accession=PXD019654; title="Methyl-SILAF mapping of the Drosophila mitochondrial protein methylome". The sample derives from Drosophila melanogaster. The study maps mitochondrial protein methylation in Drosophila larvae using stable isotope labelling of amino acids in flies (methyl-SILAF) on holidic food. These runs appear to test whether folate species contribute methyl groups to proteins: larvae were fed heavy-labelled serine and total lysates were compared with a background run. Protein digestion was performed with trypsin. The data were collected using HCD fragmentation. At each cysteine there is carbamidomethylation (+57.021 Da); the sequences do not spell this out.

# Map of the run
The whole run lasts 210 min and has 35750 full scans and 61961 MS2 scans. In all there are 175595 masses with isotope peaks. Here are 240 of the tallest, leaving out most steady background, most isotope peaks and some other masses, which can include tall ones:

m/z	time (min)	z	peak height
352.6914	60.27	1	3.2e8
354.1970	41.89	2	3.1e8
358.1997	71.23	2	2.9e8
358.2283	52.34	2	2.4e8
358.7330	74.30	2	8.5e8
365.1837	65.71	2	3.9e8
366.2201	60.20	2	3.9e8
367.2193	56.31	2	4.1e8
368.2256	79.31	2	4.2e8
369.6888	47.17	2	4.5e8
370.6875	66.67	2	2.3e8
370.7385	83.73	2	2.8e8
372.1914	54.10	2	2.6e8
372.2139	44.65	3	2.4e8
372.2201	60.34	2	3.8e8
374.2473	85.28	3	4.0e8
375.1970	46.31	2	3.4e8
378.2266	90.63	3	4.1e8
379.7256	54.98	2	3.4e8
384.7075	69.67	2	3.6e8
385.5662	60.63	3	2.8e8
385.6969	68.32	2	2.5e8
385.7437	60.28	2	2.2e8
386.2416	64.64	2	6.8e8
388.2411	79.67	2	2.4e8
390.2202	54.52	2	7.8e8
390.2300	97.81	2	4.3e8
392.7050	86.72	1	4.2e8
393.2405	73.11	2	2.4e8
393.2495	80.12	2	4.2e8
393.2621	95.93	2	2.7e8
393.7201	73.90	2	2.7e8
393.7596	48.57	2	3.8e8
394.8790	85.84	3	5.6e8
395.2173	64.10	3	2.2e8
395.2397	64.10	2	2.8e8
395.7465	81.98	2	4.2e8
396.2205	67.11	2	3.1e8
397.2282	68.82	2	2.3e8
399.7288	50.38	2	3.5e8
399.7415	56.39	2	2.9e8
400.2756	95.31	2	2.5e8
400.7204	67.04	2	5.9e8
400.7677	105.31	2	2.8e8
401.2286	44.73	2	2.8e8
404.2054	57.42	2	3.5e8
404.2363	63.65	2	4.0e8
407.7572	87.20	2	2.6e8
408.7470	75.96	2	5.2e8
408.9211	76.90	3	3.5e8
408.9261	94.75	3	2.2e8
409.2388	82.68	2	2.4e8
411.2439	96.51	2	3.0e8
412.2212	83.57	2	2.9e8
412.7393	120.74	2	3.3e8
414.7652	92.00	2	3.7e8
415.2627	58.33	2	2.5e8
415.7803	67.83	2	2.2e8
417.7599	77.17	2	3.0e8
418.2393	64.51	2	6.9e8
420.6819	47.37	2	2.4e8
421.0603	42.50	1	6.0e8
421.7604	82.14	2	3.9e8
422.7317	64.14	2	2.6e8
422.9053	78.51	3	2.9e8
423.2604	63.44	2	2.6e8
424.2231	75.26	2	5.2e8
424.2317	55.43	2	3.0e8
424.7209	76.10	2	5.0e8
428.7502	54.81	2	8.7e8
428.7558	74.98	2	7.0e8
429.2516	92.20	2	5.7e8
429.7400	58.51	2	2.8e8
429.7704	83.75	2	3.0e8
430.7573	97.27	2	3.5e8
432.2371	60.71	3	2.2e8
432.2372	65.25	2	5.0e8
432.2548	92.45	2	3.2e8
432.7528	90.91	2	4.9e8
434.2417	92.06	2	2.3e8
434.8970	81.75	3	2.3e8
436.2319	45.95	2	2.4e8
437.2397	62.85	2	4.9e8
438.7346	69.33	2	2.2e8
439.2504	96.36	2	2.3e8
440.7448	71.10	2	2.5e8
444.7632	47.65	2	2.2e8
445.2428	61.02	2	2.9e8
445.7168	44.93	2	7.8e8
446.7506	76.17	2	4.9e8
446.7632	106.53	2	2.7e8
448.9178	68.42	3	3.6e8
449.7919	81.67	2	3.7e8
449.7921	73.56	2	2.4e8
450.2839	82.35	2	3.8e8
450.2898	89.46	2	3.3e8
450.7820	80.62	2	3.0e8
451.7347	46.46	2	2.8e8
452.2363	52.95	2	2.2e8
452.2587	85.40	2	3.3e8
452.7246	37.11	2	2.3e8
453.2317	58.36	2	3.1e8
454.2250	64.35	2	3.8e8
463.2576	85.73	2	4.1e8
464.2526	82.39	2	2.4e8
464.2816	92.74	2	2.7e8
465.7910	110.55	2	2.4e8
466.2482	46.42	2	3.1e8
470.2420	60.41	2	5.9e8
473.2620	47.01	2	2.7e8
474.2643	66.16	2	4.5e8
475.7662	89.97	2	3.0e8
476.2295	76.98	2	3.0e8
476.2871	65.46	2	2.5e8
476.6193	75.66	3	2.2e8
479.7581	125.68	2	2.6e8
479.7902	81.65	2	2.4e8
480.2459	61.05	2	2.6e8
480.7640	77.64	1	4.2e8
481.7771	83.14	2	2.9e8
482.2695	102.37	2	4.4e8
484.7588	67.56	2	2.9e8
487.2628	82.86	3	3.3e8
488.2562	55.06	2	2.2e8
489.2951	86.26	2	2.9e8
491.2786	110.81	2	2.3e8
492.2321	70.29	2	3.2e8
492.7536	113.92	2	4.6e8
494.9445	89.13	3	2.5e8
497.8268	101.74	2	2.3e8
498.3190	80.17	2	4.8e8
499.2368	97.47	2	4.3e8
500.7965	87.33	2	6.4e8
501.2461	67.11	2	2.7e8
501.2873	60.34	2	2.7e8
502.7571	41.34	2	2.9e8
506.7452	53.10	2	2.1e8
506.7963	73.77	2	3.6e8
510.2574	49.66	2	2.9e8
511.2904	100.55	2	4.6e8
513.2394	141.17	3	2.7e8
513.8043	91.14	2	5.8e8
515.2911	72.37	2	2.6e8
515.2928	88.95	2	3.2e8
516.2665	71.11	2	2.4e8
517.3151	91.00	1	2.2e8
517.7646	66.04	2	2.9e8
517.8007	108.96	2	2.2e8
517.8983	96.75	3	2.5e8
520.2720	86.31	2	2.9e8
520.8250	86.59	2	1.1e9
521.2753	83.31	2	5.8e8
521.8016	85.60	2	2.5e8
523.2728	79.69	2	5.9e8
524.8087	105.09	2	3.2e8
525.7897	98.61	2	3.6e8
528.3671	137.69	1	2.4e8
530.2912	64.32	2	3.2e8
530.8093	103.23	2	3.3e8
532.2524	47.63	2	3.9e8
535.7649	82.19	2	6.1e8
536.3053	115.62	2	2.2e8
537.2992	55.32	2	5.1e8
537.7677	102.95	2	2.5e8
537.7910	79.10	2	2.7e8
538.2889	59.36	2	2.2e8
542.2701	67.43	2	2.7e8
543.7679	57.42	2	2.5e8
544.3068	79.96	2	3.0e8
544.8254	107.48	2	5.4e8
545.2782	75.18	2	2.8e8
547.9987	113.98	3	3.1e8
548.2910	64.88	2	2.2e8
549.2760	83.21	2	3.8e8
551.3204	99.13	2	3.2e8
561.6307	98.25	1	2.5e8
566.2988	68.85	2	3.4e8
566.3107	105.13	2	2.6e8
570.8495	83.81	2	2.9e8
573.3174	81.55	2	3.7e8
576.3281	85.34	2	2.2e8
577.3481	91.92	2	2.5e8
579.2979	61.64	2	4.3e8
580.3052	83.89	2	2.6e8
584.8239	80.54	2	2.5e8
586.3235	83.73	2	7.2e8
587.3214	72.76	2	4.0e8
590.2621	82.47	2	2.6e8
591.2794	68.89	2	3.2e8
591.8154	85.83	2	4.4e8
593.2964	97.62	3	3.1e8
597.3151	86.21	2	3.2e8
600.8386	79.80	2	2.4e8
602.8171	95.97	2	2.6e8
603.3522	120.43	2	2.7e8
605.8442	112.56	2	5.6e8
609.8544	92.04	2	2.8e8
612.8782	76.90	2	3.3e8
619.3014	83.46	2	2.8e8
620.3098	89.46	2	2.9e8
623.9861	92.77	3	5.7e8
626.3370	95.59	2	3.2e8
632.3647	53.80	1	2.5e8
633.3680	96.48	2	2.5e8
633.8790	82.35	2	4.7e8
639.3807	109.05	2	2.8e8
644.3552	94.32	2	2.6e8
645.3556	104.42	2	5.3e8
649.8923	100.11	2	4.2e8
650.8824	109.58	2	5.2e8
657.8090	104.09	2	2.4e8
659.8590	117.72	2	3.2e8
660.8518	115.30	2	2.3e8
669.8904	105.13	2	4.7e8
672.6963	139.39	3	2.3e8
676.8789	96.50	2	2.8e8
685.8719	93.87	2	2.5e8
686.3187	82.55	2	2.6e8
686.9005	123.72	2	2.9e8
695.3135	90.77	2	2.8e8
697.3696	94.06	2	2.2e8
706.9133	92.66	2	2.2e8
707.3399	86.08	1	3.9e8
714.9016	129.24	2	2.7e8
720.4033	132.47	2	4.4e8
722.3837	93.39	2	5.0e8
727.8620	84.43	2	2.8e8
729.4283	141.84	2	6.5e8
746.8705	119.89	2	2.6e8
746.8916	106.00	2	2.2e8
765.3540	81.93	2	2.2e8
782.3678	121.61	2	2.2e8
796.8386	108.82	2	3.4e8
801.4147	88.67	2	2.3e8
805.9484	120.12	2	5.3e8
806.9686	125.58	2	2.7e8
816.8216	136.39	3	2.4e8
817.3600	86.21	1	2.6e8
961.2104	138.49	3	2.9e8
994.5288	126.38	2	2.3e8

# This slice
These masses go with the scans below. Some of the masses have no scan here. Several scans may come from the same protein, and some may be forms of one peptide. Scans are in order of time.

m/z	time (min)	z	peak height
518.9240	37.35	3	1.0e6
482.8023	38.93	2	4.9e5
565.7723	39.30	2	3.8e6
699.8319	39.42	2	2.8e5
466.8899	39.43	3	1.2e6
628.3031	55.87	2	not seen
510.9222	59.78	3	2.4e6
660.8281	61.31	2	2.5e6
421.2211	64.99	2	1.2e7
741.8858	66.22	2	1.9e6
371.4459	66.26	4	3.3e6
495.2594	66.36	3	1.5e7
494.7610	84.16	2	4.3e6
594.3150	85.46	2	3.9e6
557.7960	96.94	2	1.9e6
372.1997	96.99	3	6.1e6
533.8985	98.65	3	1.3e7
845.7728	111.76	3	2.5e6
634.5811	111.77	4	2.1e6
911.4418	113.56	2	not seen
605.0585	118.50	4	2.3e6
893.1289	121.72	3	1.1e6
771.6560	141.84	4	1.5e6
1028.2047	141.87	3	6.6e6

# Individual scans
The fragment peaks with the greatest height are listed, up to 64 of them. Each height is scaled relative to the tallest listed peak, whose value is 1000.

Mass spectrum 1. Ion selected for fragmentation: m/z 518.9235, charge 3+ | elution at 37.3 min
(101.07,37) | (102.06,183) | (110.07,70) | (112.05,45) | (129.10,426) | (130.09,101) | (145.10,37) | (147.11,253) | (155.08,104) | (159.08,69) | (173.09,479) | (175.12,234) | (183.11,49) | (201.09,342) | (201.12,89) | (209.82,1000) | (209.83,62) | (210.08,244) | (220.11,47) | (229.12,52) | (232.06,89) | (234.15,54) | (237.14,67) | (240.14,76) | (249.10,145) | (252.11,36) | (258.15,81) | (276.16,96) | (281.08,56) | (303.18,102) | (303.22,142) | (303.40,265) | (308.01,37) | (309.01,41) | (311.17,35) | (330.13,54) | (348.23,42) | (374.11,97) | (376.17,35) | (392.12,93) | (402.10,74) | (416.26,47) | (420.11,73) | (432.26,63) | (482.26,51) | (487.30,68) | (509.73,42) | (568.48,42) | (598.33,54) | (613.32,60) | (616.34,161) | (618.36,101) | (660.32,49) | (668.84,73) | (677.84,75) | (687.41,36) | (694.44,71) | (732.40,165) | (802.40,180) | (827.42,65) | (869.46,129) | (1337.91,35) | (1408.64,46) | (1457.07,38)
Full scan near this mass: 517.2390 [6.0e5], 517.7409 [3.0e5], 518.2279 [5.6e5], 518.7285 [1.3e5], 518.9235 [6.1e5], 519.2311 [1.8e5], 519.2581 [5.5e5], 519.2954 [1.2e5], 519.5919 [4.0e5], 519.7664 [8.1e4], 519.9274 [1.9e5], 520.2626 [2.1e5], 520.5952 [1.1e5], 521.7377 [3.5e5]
Sequence: AEEVEQHNSVEKR, 99%
Source protein: Sulfite oxidase, mitochondrial (shop, Q9VWP4)
Assignments: immonium Q at 101.07, immonium E at 102.06, immonium H at 110.07, a2 at 173.09, y1 at 175.12, b2 at 201.09, y2 at 303.22, b3 at 330.13, y3 at 432.26, y10^2 at 613.32, y5 at 618.36, y11-H2O^2 at 668.84, y11^2 at 677.84, y6 at 732.40, y7 at 869.46

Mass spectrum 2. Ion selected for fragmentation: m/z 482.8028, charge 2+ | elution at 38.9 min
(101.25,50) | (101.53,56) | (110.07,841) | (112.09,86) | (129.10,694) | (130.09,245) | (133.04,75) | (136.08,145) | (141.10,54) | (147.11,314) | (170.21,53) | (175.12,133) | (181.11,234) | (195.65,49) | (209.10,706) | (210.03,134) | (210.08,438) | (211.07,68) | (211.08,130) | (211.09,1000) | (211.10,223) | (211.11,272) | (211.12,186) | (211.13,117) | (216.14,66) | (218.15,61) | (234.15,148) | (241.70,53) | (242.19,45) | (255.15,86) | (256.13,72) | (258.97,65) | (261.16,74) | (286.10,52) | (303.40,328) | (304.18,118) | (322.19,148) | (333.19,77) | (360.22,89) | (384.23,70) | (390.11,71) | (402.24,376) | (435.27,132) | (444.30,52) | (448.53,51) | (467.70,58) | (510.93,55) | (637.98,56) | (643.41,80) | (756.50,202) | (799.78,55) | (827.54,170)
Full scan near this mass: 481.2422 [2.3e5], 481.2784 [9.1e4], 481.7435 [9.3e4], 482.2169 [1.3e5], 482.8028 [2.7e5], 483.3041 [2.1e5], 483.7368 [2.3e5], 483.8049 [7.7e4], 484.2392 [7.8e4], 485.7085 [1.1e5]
Sequence: HALLKPASK, 99%
Source protein: Sulfite oxidase, mitochondrial (shop, Q9VWP4)
Assignments: immonium H at 110.07, y1-H2O at 129.10, y1-NH3 at 130.09, y1 at 147.11, a2 at 181.11, b2 at 209.10, y2-H2O at 216.14, y2 at 234.15, LK internal at 242.19, PAS internal at 256.13, b3-H2O at 304.18, b3 at 322.19, y4-H2O at 384.23, y4 at 402.24, b4 at 435.27, y6 at 643.41, y7 at 756.50, y8 at 827.54

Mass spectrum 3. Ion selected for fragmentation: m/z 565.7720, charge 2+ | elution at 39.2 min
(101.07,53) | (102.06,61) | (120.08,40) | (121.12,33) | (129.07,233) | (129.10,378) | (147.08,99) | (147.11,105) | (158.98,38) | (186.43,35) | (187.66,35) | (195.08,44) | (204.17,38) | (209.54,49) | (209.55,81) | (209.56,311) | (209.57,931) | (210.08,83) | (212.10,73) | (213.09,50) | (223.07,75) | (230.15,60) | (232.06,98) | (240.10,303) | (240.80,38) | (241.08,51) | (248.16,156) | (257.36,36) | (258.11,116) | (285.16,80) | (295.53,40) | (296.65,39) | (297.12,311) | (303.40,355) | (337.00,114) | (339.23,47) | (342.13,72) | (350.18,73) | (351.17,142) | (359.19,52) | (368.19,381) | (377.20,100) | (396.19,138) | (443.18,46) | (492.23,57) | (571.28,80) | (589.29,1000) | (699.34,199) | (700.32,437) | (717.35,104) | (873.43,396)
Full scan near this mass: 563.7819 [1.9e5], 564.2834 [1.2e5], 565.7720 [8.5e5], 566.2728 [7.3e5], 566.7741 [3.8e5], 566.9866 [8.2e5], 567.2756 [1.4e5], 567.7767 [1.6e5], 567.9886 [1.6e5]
Sequence: EQGVQPDETK, 99%
Source protein: Sulfite oxidase, mitochondrial (shop, Q9VWP4)
Assignments: immonium Q at 101.07, a1 at 102.06, y1-H2O at 129.10, y1 at 147.11, PD internal at 213.09, y2-H2O at 230.15, b2-H2O at 240.10, b2-NH3 at 241.08, y2 at 248.16, b2 at 258.11, QGV internal at 285.16, b3-H2O at 297.12, PDE internal at 342.13, y3-H2O at 359.19, y3 at 377.20, b4-H2O at 396.19, PDET internal at 443.18, y4 at 492.23, y5-H2O at 571.28, y5 at 589.29, y6-H2O at 699.34, y6-NH3 at 700.32, y6 at 717.35, y8 at 873.43

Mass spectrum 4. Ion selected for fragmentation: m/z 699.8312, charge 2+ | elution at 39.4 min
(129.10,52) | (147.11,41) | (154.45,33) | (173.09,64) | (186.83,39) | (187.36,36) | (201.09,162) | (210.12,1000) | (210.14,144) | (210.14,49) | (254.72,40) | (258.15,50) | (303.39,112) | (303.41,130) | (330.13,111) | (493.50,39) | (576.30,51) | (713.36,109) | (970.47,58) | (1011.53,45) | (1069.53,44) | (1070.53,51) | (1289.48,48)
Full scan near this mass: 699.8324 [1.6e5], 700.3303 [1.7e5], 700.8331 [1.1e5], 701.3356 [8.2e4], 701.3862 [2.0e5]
Against scan 1, this peptide measures about 156.10 Da lighter. The peaks in common include scan 1's b2 and b3. Moved by the same mass: that scan's y2 to 147.11 (y1 here), y6 to 576.30 (y5 here), y7 to 713.36 (y6 here).
Sequence: AEEVEQHNSVEK, 99%
Source protein: Sulfite oxidase, mitochondrial (shop, Q9VWP4)
Assignments: y1-H2O at 129.10, y1 at 147.11, a2 at 173.09, b2 at 201.09, y2-H2O at 258.15, b3 at 330.13, y5 at 576.30, y6 at 713.36, y8 at 970.47, y9 at 1069.53, y9+i at 1070.53

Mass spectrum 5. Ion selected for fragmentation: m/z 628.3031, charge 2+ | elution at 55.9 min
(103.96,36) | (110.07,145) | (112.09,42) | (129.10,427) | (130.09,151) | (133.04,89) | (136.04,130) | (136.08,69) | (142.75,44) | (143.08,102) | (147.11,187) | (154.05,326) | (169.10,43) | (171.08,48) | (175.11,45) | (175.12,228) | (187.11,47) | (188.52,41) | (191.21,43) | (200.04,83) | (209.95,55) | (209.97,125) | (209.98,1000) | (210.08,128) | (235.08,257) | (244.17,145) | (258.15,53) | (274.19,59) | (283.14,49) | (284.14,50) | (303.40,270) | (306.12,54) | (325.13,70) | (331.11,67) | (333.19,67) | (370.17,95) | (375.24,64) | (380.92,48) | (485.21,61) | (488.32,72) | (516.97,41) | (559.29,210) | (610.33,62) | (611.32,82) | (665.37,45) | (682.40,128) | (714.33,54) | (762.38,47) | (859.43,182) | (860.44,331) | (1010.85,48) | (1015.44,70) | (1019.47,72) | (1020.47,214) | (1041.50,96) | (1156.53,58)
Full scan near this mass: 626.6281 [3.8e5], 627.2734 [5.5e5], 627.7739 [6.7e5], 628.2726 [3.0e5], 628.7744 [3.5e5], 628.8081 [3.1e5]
Sequence: VDDDEGHITVR, 90%
Source protein: Sulfite oxidase, mitochondrial (shop, Q9VWP4)
Assignments: immonium H at 110.07, immonium R-NH3 at 112.09, y1 at 175.12, a2 at 187.11, y2 at 274.19, y6-NH3^2 at 333.19, y3 at 375.24, y4 at 488.32, y6-NH3 at 665.37, y6 at 682.40, y9 at 1041.50, y10 at 1156.53

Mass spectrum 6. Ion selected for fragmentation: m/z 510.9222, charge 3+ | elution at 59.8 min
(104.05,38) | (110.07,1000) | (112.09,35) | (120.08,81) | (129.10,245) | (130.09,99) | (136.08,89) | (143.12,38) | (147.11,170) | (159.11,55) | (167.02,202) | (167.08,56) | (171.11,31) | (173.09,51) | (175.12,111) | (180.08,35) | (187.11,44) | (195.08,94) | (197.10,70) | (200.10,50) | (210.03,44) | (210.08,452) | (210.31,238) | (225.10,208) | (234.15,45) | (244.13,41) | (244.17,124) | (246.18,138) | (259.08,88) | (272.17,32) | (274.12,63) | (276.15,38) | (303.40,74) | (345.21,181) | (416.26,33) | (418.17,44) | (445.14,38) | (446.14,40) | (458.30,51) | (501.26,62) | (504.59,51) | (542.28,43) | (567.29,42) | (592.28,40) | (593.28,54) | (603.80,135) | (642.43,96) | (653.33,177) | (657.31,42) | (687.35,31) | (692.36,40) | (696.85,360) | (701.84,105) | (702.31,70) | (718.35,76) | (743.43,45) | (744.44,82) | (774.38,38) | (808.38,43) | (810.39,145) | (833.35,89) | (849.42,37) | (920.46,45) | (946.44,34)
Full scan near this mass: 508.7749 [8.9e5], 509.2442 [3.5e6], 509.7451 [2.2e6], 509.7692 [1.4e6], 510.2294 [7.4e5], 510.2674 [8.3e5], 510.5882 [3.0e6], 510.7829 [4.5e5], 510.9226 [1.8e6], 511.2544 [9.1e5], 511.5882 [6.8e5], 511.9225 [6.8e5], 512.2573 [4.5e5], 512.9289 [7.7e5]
Sequence: HSVTAAIMCGGNRR at M+1, 90%
Source protein: Sulfite oxidase, mitochondrial (shop, Q9VWP4)
Assignments: immonium M at 104.05, immonium H at 110.07, immonium R-NH3 at 112.09, y1 at 175.12, a2 at 197.10, b2 at 225.10, TAA internal at 244.13, parent-H2O^3 at 504.59, y5-NH3 at 542.28, b6 at 567.29, y11^2 at 603.80, y12^2 at 653.33, y13^2 at 696.85, y6-NH3 at 702.31, y7-NH3 at 833.35, y8-NH3 at 946.44

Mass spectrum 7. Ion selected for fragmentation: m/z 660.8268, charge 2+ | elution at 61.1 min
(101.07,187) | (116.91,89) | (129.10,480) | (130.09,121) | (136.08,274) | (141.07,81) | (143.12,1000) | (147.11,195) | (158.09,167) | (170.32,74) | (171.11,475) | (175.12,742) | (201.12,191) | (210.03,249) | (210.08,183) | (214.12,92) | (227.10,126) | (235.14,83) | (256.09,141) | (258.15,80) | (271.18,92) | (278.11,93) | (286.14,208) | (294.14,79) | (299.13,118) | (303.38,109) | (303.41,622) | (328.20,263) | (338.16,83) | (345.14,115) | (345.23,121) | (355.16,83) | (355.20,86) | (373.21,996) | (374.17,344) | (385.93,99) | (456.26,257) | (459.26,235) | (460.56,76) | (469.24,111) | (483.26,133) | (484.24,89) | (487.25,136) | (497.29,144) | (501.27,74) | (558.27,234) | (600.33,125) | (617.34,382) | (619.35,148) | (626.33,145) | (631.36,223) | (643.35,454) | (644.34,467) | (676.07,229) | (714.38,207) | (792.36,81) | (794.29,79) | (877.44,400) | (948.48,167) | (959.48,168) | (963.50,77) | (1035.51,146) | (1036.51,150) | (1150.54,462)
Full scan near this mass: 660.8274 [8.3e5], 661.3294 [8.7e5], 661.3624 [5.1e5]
Sequence: AVDSAYNVQPEK, 99%
Source protein: Sulfite oxidase, mitochondrial (shop, Q9VWP4)
Assignments: immonium Q at 101.07, y1-H2O at 129.10, y1-NH3 at 130.09, immonium Y at 136.08, a2 at 143.12, y1 at 147.11, b2 at 171.11, a3 at 258.15, b3 at 286.14, b4-H2O at 355.16, y3-H2O at 355.20, y3 at 373.21, y4-H2O at 483.26, y4-NH3 at 484.24, y4 at 501.27, y5 at 600.33, y6 at 714.38, y7 at 877.44, y8 at 948.48, y9 at 1035.51, y10 at 1150.54

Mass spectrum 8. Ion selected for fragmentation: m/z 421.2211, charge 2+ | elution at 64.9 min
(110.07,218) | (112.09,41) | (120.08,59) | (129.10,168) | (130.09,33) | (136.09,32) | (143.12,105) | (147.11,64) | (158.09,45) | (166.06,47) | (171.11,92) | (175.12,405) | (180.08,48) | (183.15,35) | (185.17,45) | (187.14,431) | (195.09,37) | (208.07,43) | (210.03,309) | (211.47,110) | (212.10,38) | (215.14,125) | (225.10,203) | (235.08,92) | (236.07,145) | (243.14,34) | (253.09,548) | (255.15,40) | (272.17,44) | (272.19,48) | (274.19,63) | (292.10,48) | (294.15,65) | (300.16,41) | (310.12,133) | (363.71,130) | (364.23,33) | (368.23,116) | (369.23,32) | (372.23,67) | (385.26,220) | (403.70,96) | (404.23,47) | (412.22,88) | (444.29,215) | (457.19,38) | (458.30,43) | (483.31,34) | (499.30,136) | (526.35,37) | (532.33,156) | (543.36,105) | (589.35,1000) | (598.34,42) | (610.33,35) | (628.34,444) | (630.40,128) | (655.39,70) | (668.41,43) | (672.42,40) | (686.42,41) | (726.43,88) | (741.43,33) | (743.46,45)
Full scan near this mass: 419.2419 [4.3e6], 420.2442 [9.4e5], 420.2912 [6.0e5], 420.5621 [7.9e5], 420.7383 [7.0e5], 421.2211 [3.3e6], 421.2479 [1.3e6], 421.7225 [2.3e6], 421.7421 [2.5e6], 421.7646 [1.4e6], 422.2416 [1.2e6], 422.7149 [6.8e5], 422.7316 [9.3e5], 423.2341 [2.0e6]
Sequence: DHGFPIR, 99%
Source protein: Sulfite oxidase, mitochondrial (shop, Q9VWP4)
Assignments: immonium H at 110.07, immonium R-NH3 at 112.09, immonium F at 120.08, y1-NH3 at 158.09, y1 at 175.12, HG internal at 195.09, a2 at 225.10, b2-H2O at 235.08, b2 at 253.09, b3-H2O at 292.10, b3 at 310.12, y6^2 at 363.71, y3-NH3 at 368.23, y3 at 385.26, parent-H2O^2 at 412.22, b4 at 457.19, y4 at 532.33, y5 at 589.35

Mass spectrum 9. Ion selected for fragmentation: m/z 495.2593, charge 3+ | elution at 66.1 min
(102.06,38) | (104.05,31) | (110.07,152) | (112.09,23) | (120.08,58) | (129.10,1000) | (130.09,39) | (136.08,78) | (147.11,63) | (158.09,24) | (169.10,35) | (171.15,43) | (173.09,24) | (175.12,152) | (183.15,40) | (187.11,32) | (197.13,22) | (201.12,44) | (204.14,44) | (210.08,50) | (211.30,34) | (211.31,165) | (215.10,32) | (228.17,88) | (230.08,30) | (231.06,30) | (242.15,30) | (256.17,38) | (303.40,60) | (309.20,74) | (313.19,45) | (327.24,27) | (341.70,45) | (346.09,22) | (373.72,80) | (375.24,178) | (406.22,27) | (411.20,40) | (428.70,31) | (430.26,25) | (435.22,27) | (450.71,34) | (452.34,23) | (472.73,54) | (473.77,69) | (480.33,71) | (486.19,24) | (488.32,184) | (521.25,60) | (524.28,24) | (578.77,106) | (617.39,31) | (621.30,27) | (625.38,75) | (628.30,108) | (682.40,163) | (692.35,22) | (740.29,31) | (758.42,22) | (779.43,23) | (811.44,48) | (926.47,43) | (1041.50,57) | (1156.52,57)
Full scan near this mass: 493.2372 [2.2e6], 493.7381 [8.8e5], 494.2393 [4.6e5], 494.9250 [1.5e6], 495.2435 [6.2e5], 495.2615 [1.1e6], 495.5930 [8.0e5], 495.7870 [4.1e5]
Sequence: VKVDDDEGHITVR at M+1, 99%
Source protein: Sulfite oxidase, mitochondrial (shop, Q9VWP4)
Assignments: immonium E at 102.06, immonium H at 110.07, immonium R-NH3 at 112.09, y1-NH3 at 158.09, y1 at 175.12, b2 at 228.17, y5^2 at 313.19, b3 at 327.24, y6^2 at 341.70, DDD internal at 346.09, y3 at 375.24, y7^2 at 406.22, y4 at 488.32, y9^2 at 521.25, y10^2 at 578.77, y5 at 625.38, y11^2 at 628.30, y6 at 682.40, y12^2 at 692.35, y7 at 811.44, y8 at 926.47, y9 at 1041.50, y10 at 1156.52

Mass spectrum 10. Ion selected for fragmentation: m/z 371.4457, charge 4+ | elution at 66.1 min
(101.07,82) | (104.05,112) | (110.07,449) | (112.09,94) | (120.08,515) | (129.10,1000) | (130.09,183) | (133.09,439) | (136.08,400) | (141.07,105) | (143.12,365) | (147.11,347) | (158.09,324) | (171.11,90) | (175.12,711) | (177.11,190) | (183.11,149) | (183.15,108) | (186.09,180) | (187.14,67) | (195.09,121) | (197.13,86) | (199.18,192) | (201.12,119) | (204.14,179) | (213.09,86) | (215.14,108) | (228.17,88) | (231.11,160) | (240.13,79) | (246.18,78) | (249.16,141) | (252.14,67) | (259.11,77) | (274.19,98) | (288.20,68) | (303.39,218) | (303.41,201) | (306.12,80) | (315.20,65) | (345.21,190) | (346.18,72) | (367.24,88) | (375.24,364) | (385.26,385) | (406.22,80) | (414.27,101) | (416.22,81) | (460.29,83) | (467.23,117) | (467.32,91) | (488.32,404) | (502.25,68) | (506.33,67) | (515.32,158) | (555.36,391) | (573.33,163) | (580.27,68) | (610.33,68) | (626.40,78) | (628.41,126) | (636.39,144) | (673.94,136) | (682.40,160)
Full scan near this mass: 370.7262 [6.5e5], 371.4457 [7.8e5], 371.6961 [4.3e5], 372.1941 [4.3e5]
Compared with scan 5, this peptide measures about 227.16 Da heavier. The peaks in common include scan 5's y1, y2, y3, y4 and y6.
Sequence: VKVDDDEGHITVR, 99%
Source protein: Sulfite oxidase, mitochondrial (shop, Q9VWP4)
Assignments: immonium H at 110.07, immonium R-NH3 at 112.09, y1-NH3 at 158.09, y1 at 175.12, b2 at 228.17, y2 at 274.19, y3 at 375.24, y7^2 at 406.22, y4 at 488.32, y6 at 682.40

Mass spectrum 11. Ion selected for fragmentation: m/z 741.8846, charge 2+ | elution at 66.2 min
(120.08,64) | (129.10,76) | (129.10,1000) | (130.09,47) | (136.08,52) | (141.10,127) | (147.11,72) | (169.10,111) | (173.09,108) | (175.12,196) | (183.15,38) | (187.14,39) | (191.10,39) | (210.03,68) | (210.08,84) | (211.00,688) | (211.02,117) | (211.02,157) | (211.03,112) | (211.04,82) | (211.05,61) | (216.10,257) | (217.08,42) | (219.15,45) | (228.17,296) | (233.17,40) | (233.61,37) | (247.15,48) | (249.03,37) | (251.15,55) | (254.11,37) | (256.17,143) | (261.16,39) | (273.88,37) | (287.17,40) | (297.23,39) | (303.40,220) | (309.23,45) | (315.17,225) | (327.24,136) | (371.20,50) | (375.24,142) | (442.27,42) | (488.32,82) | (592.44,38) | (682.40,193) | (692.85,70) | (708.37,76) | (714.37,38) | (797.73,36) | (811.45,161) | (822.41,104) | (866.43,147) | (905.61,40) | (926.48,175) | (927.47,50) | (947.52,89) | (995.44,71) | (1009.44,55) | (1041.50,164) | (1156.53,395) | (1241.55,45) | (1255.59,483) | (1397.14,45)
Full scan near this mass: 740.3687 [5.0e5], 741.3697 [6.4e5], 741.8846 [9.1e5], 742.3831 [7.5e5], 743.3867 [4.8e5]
The same neutral mass as scan 10, in a different charge state and at about the same time. Shared peaks include scan 10's b2, y1, y3, y4 and y6.
Sequence: VKVDDDEGHITVR, 99%
Source protein: Sulfite oxidase, mitochondrial (shop, Q9VWP4)
Assignments: y1 at 175.12, b2 at 228.17, b3-H2O at 309.23, b3 at 327.24, y3 at 375.24, b4 at 442.27, y4 at 488.32, y6 at 682.40, y7 at 811.45, y8 at 926.48, y9 at 1041.50, y10 at 1156.53, y11 at 1255.59

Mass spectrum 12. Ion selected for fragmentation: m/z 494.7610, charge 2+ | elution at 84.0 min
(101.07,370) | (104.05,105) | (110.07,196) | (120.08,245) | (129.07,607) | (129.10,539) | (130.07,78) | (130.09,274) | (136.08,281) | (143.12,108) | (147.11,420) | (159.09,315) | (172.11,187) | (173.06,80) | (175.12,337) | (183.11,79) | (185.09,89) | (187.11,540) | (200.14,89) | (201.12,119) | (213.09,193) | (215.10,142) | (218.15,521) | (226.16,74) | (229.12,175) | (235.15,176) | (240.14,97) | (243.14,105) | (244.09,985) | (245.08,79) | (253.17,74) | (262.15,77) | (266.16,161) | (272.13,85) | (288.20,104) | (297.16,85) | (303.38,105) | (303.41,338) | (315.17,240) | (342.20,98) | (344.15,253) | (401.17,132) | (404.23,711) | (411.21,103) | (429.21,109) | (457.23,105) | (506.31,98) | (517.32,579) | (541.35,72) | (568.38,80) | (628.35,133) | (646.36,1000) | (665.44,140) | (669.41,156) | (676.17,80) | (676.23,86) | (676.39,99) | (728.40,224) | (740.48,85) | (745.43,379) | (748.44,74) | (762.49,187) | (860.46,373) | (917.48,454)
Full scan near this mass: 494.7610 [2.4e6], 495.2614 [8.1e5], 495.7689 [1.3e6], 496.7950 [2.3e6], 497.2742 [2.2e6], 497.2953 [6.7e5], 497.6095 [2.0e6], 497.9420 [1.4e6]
Sequence: AGDVEIWAK, 99%
Source protein: Sulfite oxidase, mitochondrial (shop, Q9VWP4)
Assignments: a2 at 101.07, b2 at 129.07, y1-H2O at 129.10, y1-NH3 at 130.09, y1 at 147.11, immonium W at 159.09, GD internal at 173.06, DV-CO internal at 187.11, y2-H2O at 200.14, y2-NH3 at 201.12, DV internal at 215.10, y2 at 218.15, VE internal at 229.12, EI internal at 243.14, b3 at 244.09, GDV internal at 272.13, y5-NH3^2 at 315.17, VEI internal at 342.20, DVE internal at 344.15, GDVE internal at 401.17, y3 at 404.23, EIW-H2O internal at 411.21, EIW internal at 429.21, DVEI internal at 457.23, y4 at 517.32, y5-H2O at 628.35, y5 at 646.36, y6-NH3 at 728.40, y6 at 745.43, y7 at 860.46, y8 at 917.48

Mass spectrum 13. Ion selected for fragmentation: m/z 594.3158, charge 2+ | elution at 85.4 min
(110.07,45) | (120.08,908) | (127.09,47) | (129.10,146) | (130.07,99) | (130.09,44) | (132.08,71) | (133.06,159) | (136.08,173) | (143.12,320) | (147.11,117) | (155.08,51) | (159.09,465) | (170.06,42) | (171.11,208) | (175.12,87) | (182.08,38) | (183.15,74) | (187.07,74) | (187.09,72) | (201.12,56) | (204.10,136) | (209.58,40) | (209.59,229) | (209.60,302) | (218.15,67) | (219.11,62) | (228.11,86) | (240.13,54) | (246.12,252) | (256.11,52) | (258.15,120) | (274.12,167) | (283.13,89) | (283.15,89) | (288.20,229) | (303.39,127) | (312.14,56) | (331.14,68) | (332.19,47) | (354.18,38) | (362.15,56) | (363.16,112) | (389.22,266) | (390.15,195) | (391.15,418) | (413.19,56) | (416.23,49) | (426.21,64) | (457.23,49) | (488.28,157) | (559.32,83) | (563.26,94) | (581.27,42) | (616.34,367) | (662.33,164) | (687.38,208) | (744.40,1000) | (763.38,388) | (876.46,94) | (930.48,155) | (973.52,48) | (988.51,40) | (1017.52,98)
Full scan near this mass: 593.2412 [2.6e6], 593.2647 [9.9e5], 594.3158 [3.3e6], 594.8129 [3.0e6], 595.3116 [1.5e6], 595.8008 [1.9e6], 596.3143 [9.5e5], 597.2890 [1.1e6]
Sequence: GLSWGAGAVGNAK, 99%
Source protein: Sulfite oxidase, mitochondrial (shop, Q9VWP4)
Assignments: y1-H2O at 129.10, y1-NH3 at 130.09, a2 at 143.12, y1 at 147.11, immonium W at 159.09, b2 at 171.11, y2-NH3 at 201.12, y2 at 218.15, b3-H2O at 240.13, SW-CO internal at 246.12, SW-H2O internal at 256.11, b3 at 258.15, SW internal at 274.12, SWG internal at 331.14, y3 at 332.19, y4 at 389.22, b4-H2O at 426.21, y10-NH3^2 at 457.23, y5 at 488.28, y6 at 559.32, y7 at 616.34, y8 at 687.38, y9 at 744.40, y10 at 930.48, y11 at 1017.52
Probably mixed in: TGGPLTVCDIR, charge 2, m/z 594.81; its peaks: y1 at 175.12, y2 at 288.20, y4 at 563.26, y5 at 662.33, y6 at 763.38, y7 at 876.46, y8 at 973.52

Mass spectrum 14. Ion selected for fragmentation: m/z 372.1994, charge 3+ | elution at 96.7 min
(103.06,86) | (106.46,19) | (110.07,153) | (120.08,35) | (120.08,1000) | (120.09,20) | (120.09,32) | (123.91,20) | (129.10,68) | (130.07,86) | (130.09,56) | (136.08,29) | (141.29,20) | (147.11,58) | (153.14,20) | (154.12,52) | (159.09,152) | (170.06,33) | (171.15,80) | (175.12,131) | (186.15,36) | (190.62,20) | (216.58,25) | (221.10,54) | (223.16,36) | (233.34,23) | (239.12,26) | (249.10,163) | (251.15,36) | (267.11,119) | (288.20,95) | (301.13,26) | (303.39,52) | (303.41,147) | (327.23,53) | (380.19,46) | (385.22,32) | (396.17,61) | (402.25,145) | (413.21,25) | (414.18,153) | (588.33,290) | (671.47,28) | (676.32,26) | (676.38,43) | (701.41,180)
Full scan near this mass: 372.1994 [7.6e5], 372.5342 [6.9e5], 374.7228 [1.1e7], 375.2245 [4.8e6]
Sequence: FEHIWNLR, 99%
Source protein: Sulfite oxidase, mitochondrial (shop, Q9VWP4)
Assignments: immonium H at 110.07, immonium F at 120.08, immonium W at 159.09, y1 at 175.12, HI-CO internal at 223.16, EH-CO internal at 239.12, EH-H2O internal at 249.10, HI internal at 251.15, EH internal at 267.11, y2 at 288.20, WN internal at 301.13, EHI internal at 380.19, y3-NH3 at 385.22, b3-H2O at 396.17, y3 at 402.25, b3 at 414.18, y4 at 588.33, y5 at 701.41

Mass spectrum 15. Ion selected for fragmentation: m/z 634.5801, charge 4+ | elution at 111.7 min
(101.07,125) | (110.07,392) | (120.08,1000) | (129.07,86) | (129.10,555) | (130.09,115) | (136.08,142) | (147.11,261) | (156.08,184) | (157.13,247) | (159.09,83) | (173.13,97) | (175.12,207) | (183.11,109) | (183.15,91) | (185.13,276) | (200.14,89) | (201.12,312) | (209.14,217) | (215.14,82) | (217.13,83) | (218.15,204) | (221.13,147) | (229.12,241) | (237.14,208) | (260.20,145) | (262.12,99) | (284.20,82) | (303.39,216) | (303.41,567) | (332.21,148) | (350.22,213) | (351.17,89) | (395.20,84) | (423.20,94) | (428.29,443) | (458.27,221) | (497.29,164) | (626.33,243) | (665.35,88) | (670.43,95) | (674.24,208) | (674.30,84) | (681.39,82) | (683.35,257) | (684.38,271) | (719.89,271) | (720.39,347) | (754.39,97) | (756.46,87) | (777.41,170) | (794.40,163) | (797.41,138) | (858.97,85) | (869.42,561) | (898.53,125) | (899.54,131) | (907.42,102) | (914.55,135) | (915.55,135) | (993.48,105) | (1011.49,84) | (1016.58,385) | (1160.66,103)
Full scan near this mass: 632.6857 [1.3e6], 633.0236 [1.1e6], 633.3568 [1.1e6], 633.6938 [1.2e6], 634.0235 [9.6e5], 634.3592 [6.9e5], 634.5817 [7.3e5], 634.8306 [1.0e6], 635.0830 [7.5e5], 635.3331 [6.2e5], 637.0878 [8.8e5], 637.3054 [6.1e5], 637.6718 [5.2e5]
Sequence: HVIFEGADLDPTSHPYGASIPLAK, 99%
Source protein: Sulfite oxidase, mitochondrial (shop, Q9VWP4)
Assignments: GA-CO internal at 101.07, immonium H at 110.07, immonium F at 120.08, GA internal at 129.07, y1-H2O at 129.10, y1-NH3 at 130.09, immonium Y at 136.08, y1 at 147.11, LA-CO internal at 157.13, LA internal at 185.13, y2-H2O at 200.14, y2-NH3 at 201.12, a2 at 209.14, y2 at 218.15, DL internal at 229.12, b2 at 237.14, b3-H2O at 332.21, b3 at 350.22, PTSH internal at 423.20, y4 at 428.29, b4 at 497.29, b5 at 626.33, b6-H2O at 665.35, b6 at 683.35, y14^2 at 719.89, y14^2+i at 720.39, b7 at 754.39, y8 at 756.46, y15^2 at 777.41, b8 at 869.42, y10 at 1016.58

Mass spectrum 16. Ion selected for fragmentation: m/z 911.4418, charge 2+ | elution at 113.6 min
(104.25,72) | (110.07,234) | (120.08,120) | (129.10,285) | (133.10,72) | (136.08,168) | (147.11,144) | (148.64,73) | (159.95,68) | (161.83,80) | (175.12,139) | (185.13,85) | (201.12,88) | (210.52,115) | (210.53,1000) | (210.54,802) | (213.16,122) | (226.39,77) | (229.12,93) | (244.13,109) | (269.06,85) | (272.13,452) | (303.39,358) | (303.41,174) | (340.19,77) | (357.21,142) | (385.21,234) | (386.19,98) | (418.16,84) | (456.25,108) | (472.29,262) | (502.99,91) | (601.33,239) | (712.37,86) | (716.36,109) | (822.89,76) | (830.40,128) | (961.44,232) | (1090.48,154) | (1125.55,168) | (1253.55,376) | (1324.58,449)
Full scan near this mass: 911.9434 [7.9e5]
Sequence: GDVILAYEMNDEPLSR, 99%
Source protein: Sulfite oxidase, mitochondrial (shop, Q9VWP4)
Assignments: immonium Y at 136.08, y1 at 175.12, a3 at 244.13, b3 at 272.13, EPL internal at 340.19, a4 at 357.21, b4 at 385.21, y4 at 472.29, y5 at 601.33, y6 at 716.36, y7 at 830.40, y8 at 961.44, y9 at 1090.48, y10 at 1253.55, y11 at 1324.58

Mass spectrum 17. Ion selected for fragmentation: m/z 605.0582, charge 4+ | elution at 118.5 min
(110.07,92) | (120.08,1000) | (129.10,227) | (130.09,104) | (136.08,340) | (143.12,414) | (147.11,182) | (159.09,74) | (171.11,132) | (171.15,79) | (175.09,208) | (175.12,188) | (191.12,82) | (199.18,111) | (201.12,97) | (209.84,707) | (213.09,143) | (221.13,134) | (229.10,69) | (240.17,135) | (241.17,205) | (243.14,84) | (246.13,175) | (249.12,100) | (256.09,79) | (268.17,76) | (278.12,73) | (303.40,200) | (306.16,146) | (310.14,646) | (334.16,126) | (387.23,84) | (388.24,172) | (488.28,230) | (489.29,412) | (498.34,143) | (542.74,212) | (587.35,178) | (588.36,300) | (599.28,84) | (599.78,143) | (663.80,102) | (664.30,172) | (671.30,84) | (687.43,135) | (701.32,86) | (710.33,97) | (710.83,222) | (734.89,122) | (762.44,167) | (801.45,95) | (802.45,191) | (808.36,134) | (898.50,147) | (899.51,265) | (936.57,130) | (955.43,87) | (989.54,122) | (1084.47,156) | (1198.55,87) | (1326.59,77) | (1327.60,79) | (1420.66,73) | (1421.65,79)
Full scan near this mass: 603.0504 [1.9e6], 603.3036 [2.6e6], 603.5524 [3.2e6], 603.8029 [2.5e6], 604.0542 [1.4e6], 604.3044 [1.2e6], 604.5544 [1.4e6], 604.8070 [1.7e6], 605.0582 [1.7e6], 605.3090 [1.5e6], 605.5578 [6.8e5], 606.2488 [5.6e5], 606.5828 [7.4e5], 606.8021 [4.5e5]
Sequence: no confident match

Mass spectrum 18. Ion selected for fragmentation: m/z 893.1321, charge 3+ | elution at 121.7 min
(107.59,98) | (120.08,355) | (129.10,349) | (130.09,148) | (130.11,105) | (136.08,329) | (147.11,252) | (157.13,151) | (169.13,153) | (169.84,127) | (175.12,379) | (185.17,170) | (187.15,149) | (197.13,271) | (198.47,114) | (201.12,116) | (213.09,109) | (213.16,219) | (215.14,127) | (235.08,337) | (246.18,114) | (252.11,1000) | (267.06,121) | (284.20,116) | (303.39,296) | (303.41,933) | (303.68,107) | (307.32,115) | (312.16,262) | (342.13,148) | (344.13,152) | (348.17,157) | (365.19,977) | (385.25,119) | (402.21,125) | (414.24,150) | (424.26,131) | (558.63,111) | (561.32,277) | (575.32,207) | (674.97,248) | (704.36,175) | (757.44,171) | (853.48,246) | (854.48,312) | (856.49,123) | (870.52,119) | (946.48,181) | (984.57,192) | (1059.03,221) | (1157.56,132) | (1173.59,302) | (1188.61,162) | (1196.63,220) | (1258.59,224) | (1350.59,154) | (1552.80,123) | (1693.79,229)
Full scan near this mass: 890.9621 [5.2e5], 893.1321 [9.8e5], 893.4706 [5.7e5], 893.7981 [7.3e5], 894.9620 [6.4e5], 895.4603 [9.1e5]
Sequence: NHLPVPVINPEDYELEIEGGAKDK at M+1, 90%
Source protein: Sulfite oxidase, mitochondrial (shop, Q9VWP4)
Assignments: y1-H2O at 129.10, y1-NH3 at 130.09, immonium Y at 136.08, y1 at 147.11, b2-NH3 at 235.08, b2 at 252.11, PED internal at 342.13, b3-NH3 at 348.17, b3 at 365.19, PVIN internal at 424.26, b5 at 561.32, y6 at 575.32, y7 at 704.36, b7 at 757.44, b8-NH3 at 853.48, b8-NH3+i at 854.48, b8 at 870.52, y9 at 946.48, b9 at 984.57, y11 at 1188.61

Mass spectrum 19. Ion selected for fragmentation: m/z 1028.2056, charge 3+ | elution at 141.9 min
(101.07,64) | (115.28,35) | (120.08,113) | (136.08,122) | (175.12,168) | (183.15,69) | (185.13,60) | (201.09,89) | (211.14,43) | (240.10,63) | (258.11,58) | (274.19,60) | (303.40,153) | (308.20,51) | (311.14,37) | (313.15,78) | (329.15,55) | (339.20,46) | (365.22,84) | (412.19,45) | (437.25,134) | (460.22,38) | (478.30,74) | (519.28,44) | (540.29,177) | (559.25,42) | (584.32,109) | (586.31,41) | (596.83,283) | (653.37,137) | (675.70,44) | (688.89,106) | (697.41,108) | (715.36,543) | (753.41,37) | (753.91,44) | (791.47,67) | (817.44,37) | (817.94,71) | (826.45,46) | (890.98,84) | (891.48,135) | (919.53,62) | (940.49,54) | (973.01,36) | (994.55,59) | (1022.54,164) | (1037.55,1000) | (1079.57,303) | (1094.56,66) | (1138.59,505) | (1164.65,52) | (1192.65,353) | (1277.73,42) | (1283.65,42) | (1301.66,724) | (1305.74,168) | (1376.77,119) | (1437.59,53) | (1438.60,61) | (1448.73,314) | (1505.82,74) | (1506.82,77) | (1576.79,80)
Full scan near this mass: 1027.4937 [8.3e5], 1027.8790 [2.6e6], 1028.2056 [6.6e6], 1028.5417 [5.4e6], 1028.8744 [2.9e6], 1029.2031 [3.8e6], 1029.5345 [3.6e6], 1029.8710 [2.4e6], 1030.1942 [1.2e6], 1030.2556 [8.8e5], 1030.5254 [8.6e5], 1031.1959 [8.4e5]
Sequence: RPFNAEPPIGLLAEQFYTPNELFYVR at M+1, 99%
Source protein: Sulfite oxidase, mitochondrial (shop, Q9VWP4)
Assignments: immonium Q at 101.07, immonium F at 120.08, immonium Y at 136.08, y1 at 175.12, PI-CO internal at 183.15, LA internal at 185.13, AE internal at 201.09, PI internal at 211.14, EQ-H2O internal at 240.10, EQ internal at 258.11, y2 at 274.19, PPI internal at 308.20, FY internal at 311.14, TPN internal at 313.15, AEQ internal at 329.15, PPIG internal at 365.22, FYT internal at 412.19, y3 at 437.25, PPIGL internal at 478.30, y8^2 at 519.28, b10^2 at 540.29, PFNAE internal at 559.25, y4 at 584.32, b5 at 586.31, b11^2 at 596.83, b12^2 at 653.37, b13^2 at 688.89, y5 at 697.41, b6 at 715.36, b14^2 at 753.41, b14^2+i at 753.91, b15^2 at 817.44, b15^2+i at 817.94, y6 at 826.45, b16^2 at 890.98, b16^2+i at 891.48, y7 at 940.49, a9 at 994.55, b9 at 1022.54, y8 at 1037.55, b10 at 1079.57, y9 at 1138.59, a11 at 1164.65, b11 at 1192.65, y10-H2O at 1283.65, y10 at 1301.66, b12 at 1305.74, b13 at 1376.77, y11 at 1448.73, b14 at 1505.82, b14+i at 1506.82, y12 at 1576.79

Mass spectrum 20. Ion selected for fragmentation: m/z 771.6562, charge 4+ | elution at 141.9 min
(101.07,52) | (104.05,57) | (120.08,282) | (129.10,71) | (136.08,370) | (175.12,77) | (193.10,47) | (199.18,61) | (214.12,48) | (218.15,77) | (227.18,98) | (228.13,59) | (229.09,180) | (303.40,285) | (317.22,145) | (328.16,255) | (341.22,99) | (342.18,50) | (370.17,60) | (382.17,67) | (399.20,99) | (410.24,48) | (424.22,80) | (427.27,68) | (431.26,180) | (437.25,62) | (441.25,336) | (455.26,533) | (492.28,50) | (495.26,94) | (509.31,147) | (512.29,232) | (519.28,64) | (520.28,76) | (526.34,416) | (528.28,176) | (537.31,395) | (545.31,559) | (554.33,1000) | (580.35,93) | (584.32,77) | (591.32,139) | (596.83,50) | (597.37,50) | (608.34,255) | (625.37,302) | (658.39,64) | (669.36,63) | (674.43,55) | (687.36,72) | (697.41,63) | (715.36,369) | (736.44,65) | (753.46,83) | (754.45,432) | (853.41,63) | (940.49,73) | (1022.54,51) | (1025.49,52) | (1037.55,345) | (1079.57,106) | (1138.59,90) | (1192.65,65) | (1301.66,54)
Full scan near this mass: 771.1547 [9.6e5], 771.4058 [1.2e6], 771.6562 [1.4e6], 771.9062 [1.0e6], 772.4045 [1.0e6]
Sequence: RPFNAEPPIGLLAEQFYTPNELFYVR at M+2, 98%
Source protein: Sulfite oxidase, mitochondrial (shop, Q9VWP4)
Assignments: immonium Q at 101.07, immonium F at 120.08, immonium Y at 136.08, y1 at 175.12, LFY internal at 424.22, y3 at 437.25, y8^2 at 519.28, y4 at 584.32, b11^2 at 596.83, a6 at 687.36, y5 at 697.41, b6 at 715.36, y13^2 at 853.41, y7 at 940.49, b9 at 1022.54, y8 at 1037.55, b10 at 1079.57, y9 at 1138.59, b11 at 1192.65, y10 at 1301.66

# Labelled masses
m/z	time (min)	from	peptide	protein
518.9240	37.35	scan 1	AEEVEQHNSVEKR	shop
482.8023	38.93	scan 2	HALLKPASK	shop
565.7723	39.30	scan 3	EQGVQPDETK	shop
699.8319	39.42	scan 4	AEEVEQHNSVEK	shop
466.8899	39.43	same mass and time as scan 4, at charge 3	AEEVEQHNSVEK	shop
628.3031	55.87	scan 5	VDDDEGHITVR	shop
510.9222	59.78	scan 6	HSVTAAIMCGGNRR at M+1	shop
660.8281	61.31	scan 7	AVDSAYNVQPEK	shop
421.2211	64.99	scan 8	DHGFPIR	shop
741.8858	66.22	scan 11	VKVDDDEGHITVR	shop
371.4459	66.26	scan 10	VKVDDDEGHITVR	shop
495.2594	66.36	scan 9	VKVDDDEGHITVR at M+1	shop
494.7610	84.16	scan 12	AGDVEIWAK	shop
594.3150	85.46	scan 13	GLSWGAGAVGNAK	shop
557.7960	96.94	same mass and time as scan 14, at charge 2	FEHIWNLR	shop
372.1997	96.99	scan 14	FEHIWNLR	shop
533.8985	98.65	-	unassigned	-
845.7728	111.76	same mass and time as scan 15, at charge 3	HVIFEGADLDPTSHPYGASIPLAK	shop
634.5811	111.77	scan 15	HVIFEGADLDPTSHPYGASIPLAK	shop
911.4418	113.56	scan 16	GDVILAYEMNDEPLSR	shop
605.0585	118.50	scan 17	unassigned	-
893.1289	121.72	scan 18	NHLPVPVINPEDYELEIEGGAKDK at M+1	shop
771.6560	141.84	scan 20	RPFNAEPPIGLLAEQFYTPNELFYVR at M+2	shop
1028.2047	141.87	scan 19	RPFNAEPPIGLLAEQFYTPNELFYVR at M+1	shop

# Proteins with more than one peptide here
- Scans 1, 2, 3, 4, 5, 6, 7, 8, 9, 10, 11, 12, 13, 14, 15, 16, 18, 19 and 20: 16 peptides of Sulfite oxidase, mitochondrial (shop, Q9VWP4). These scans cover residues 113-125, 208-266, 279-292, 303-315, 327-360, 366-388, 460-472 and 530-558 of its 573 residues.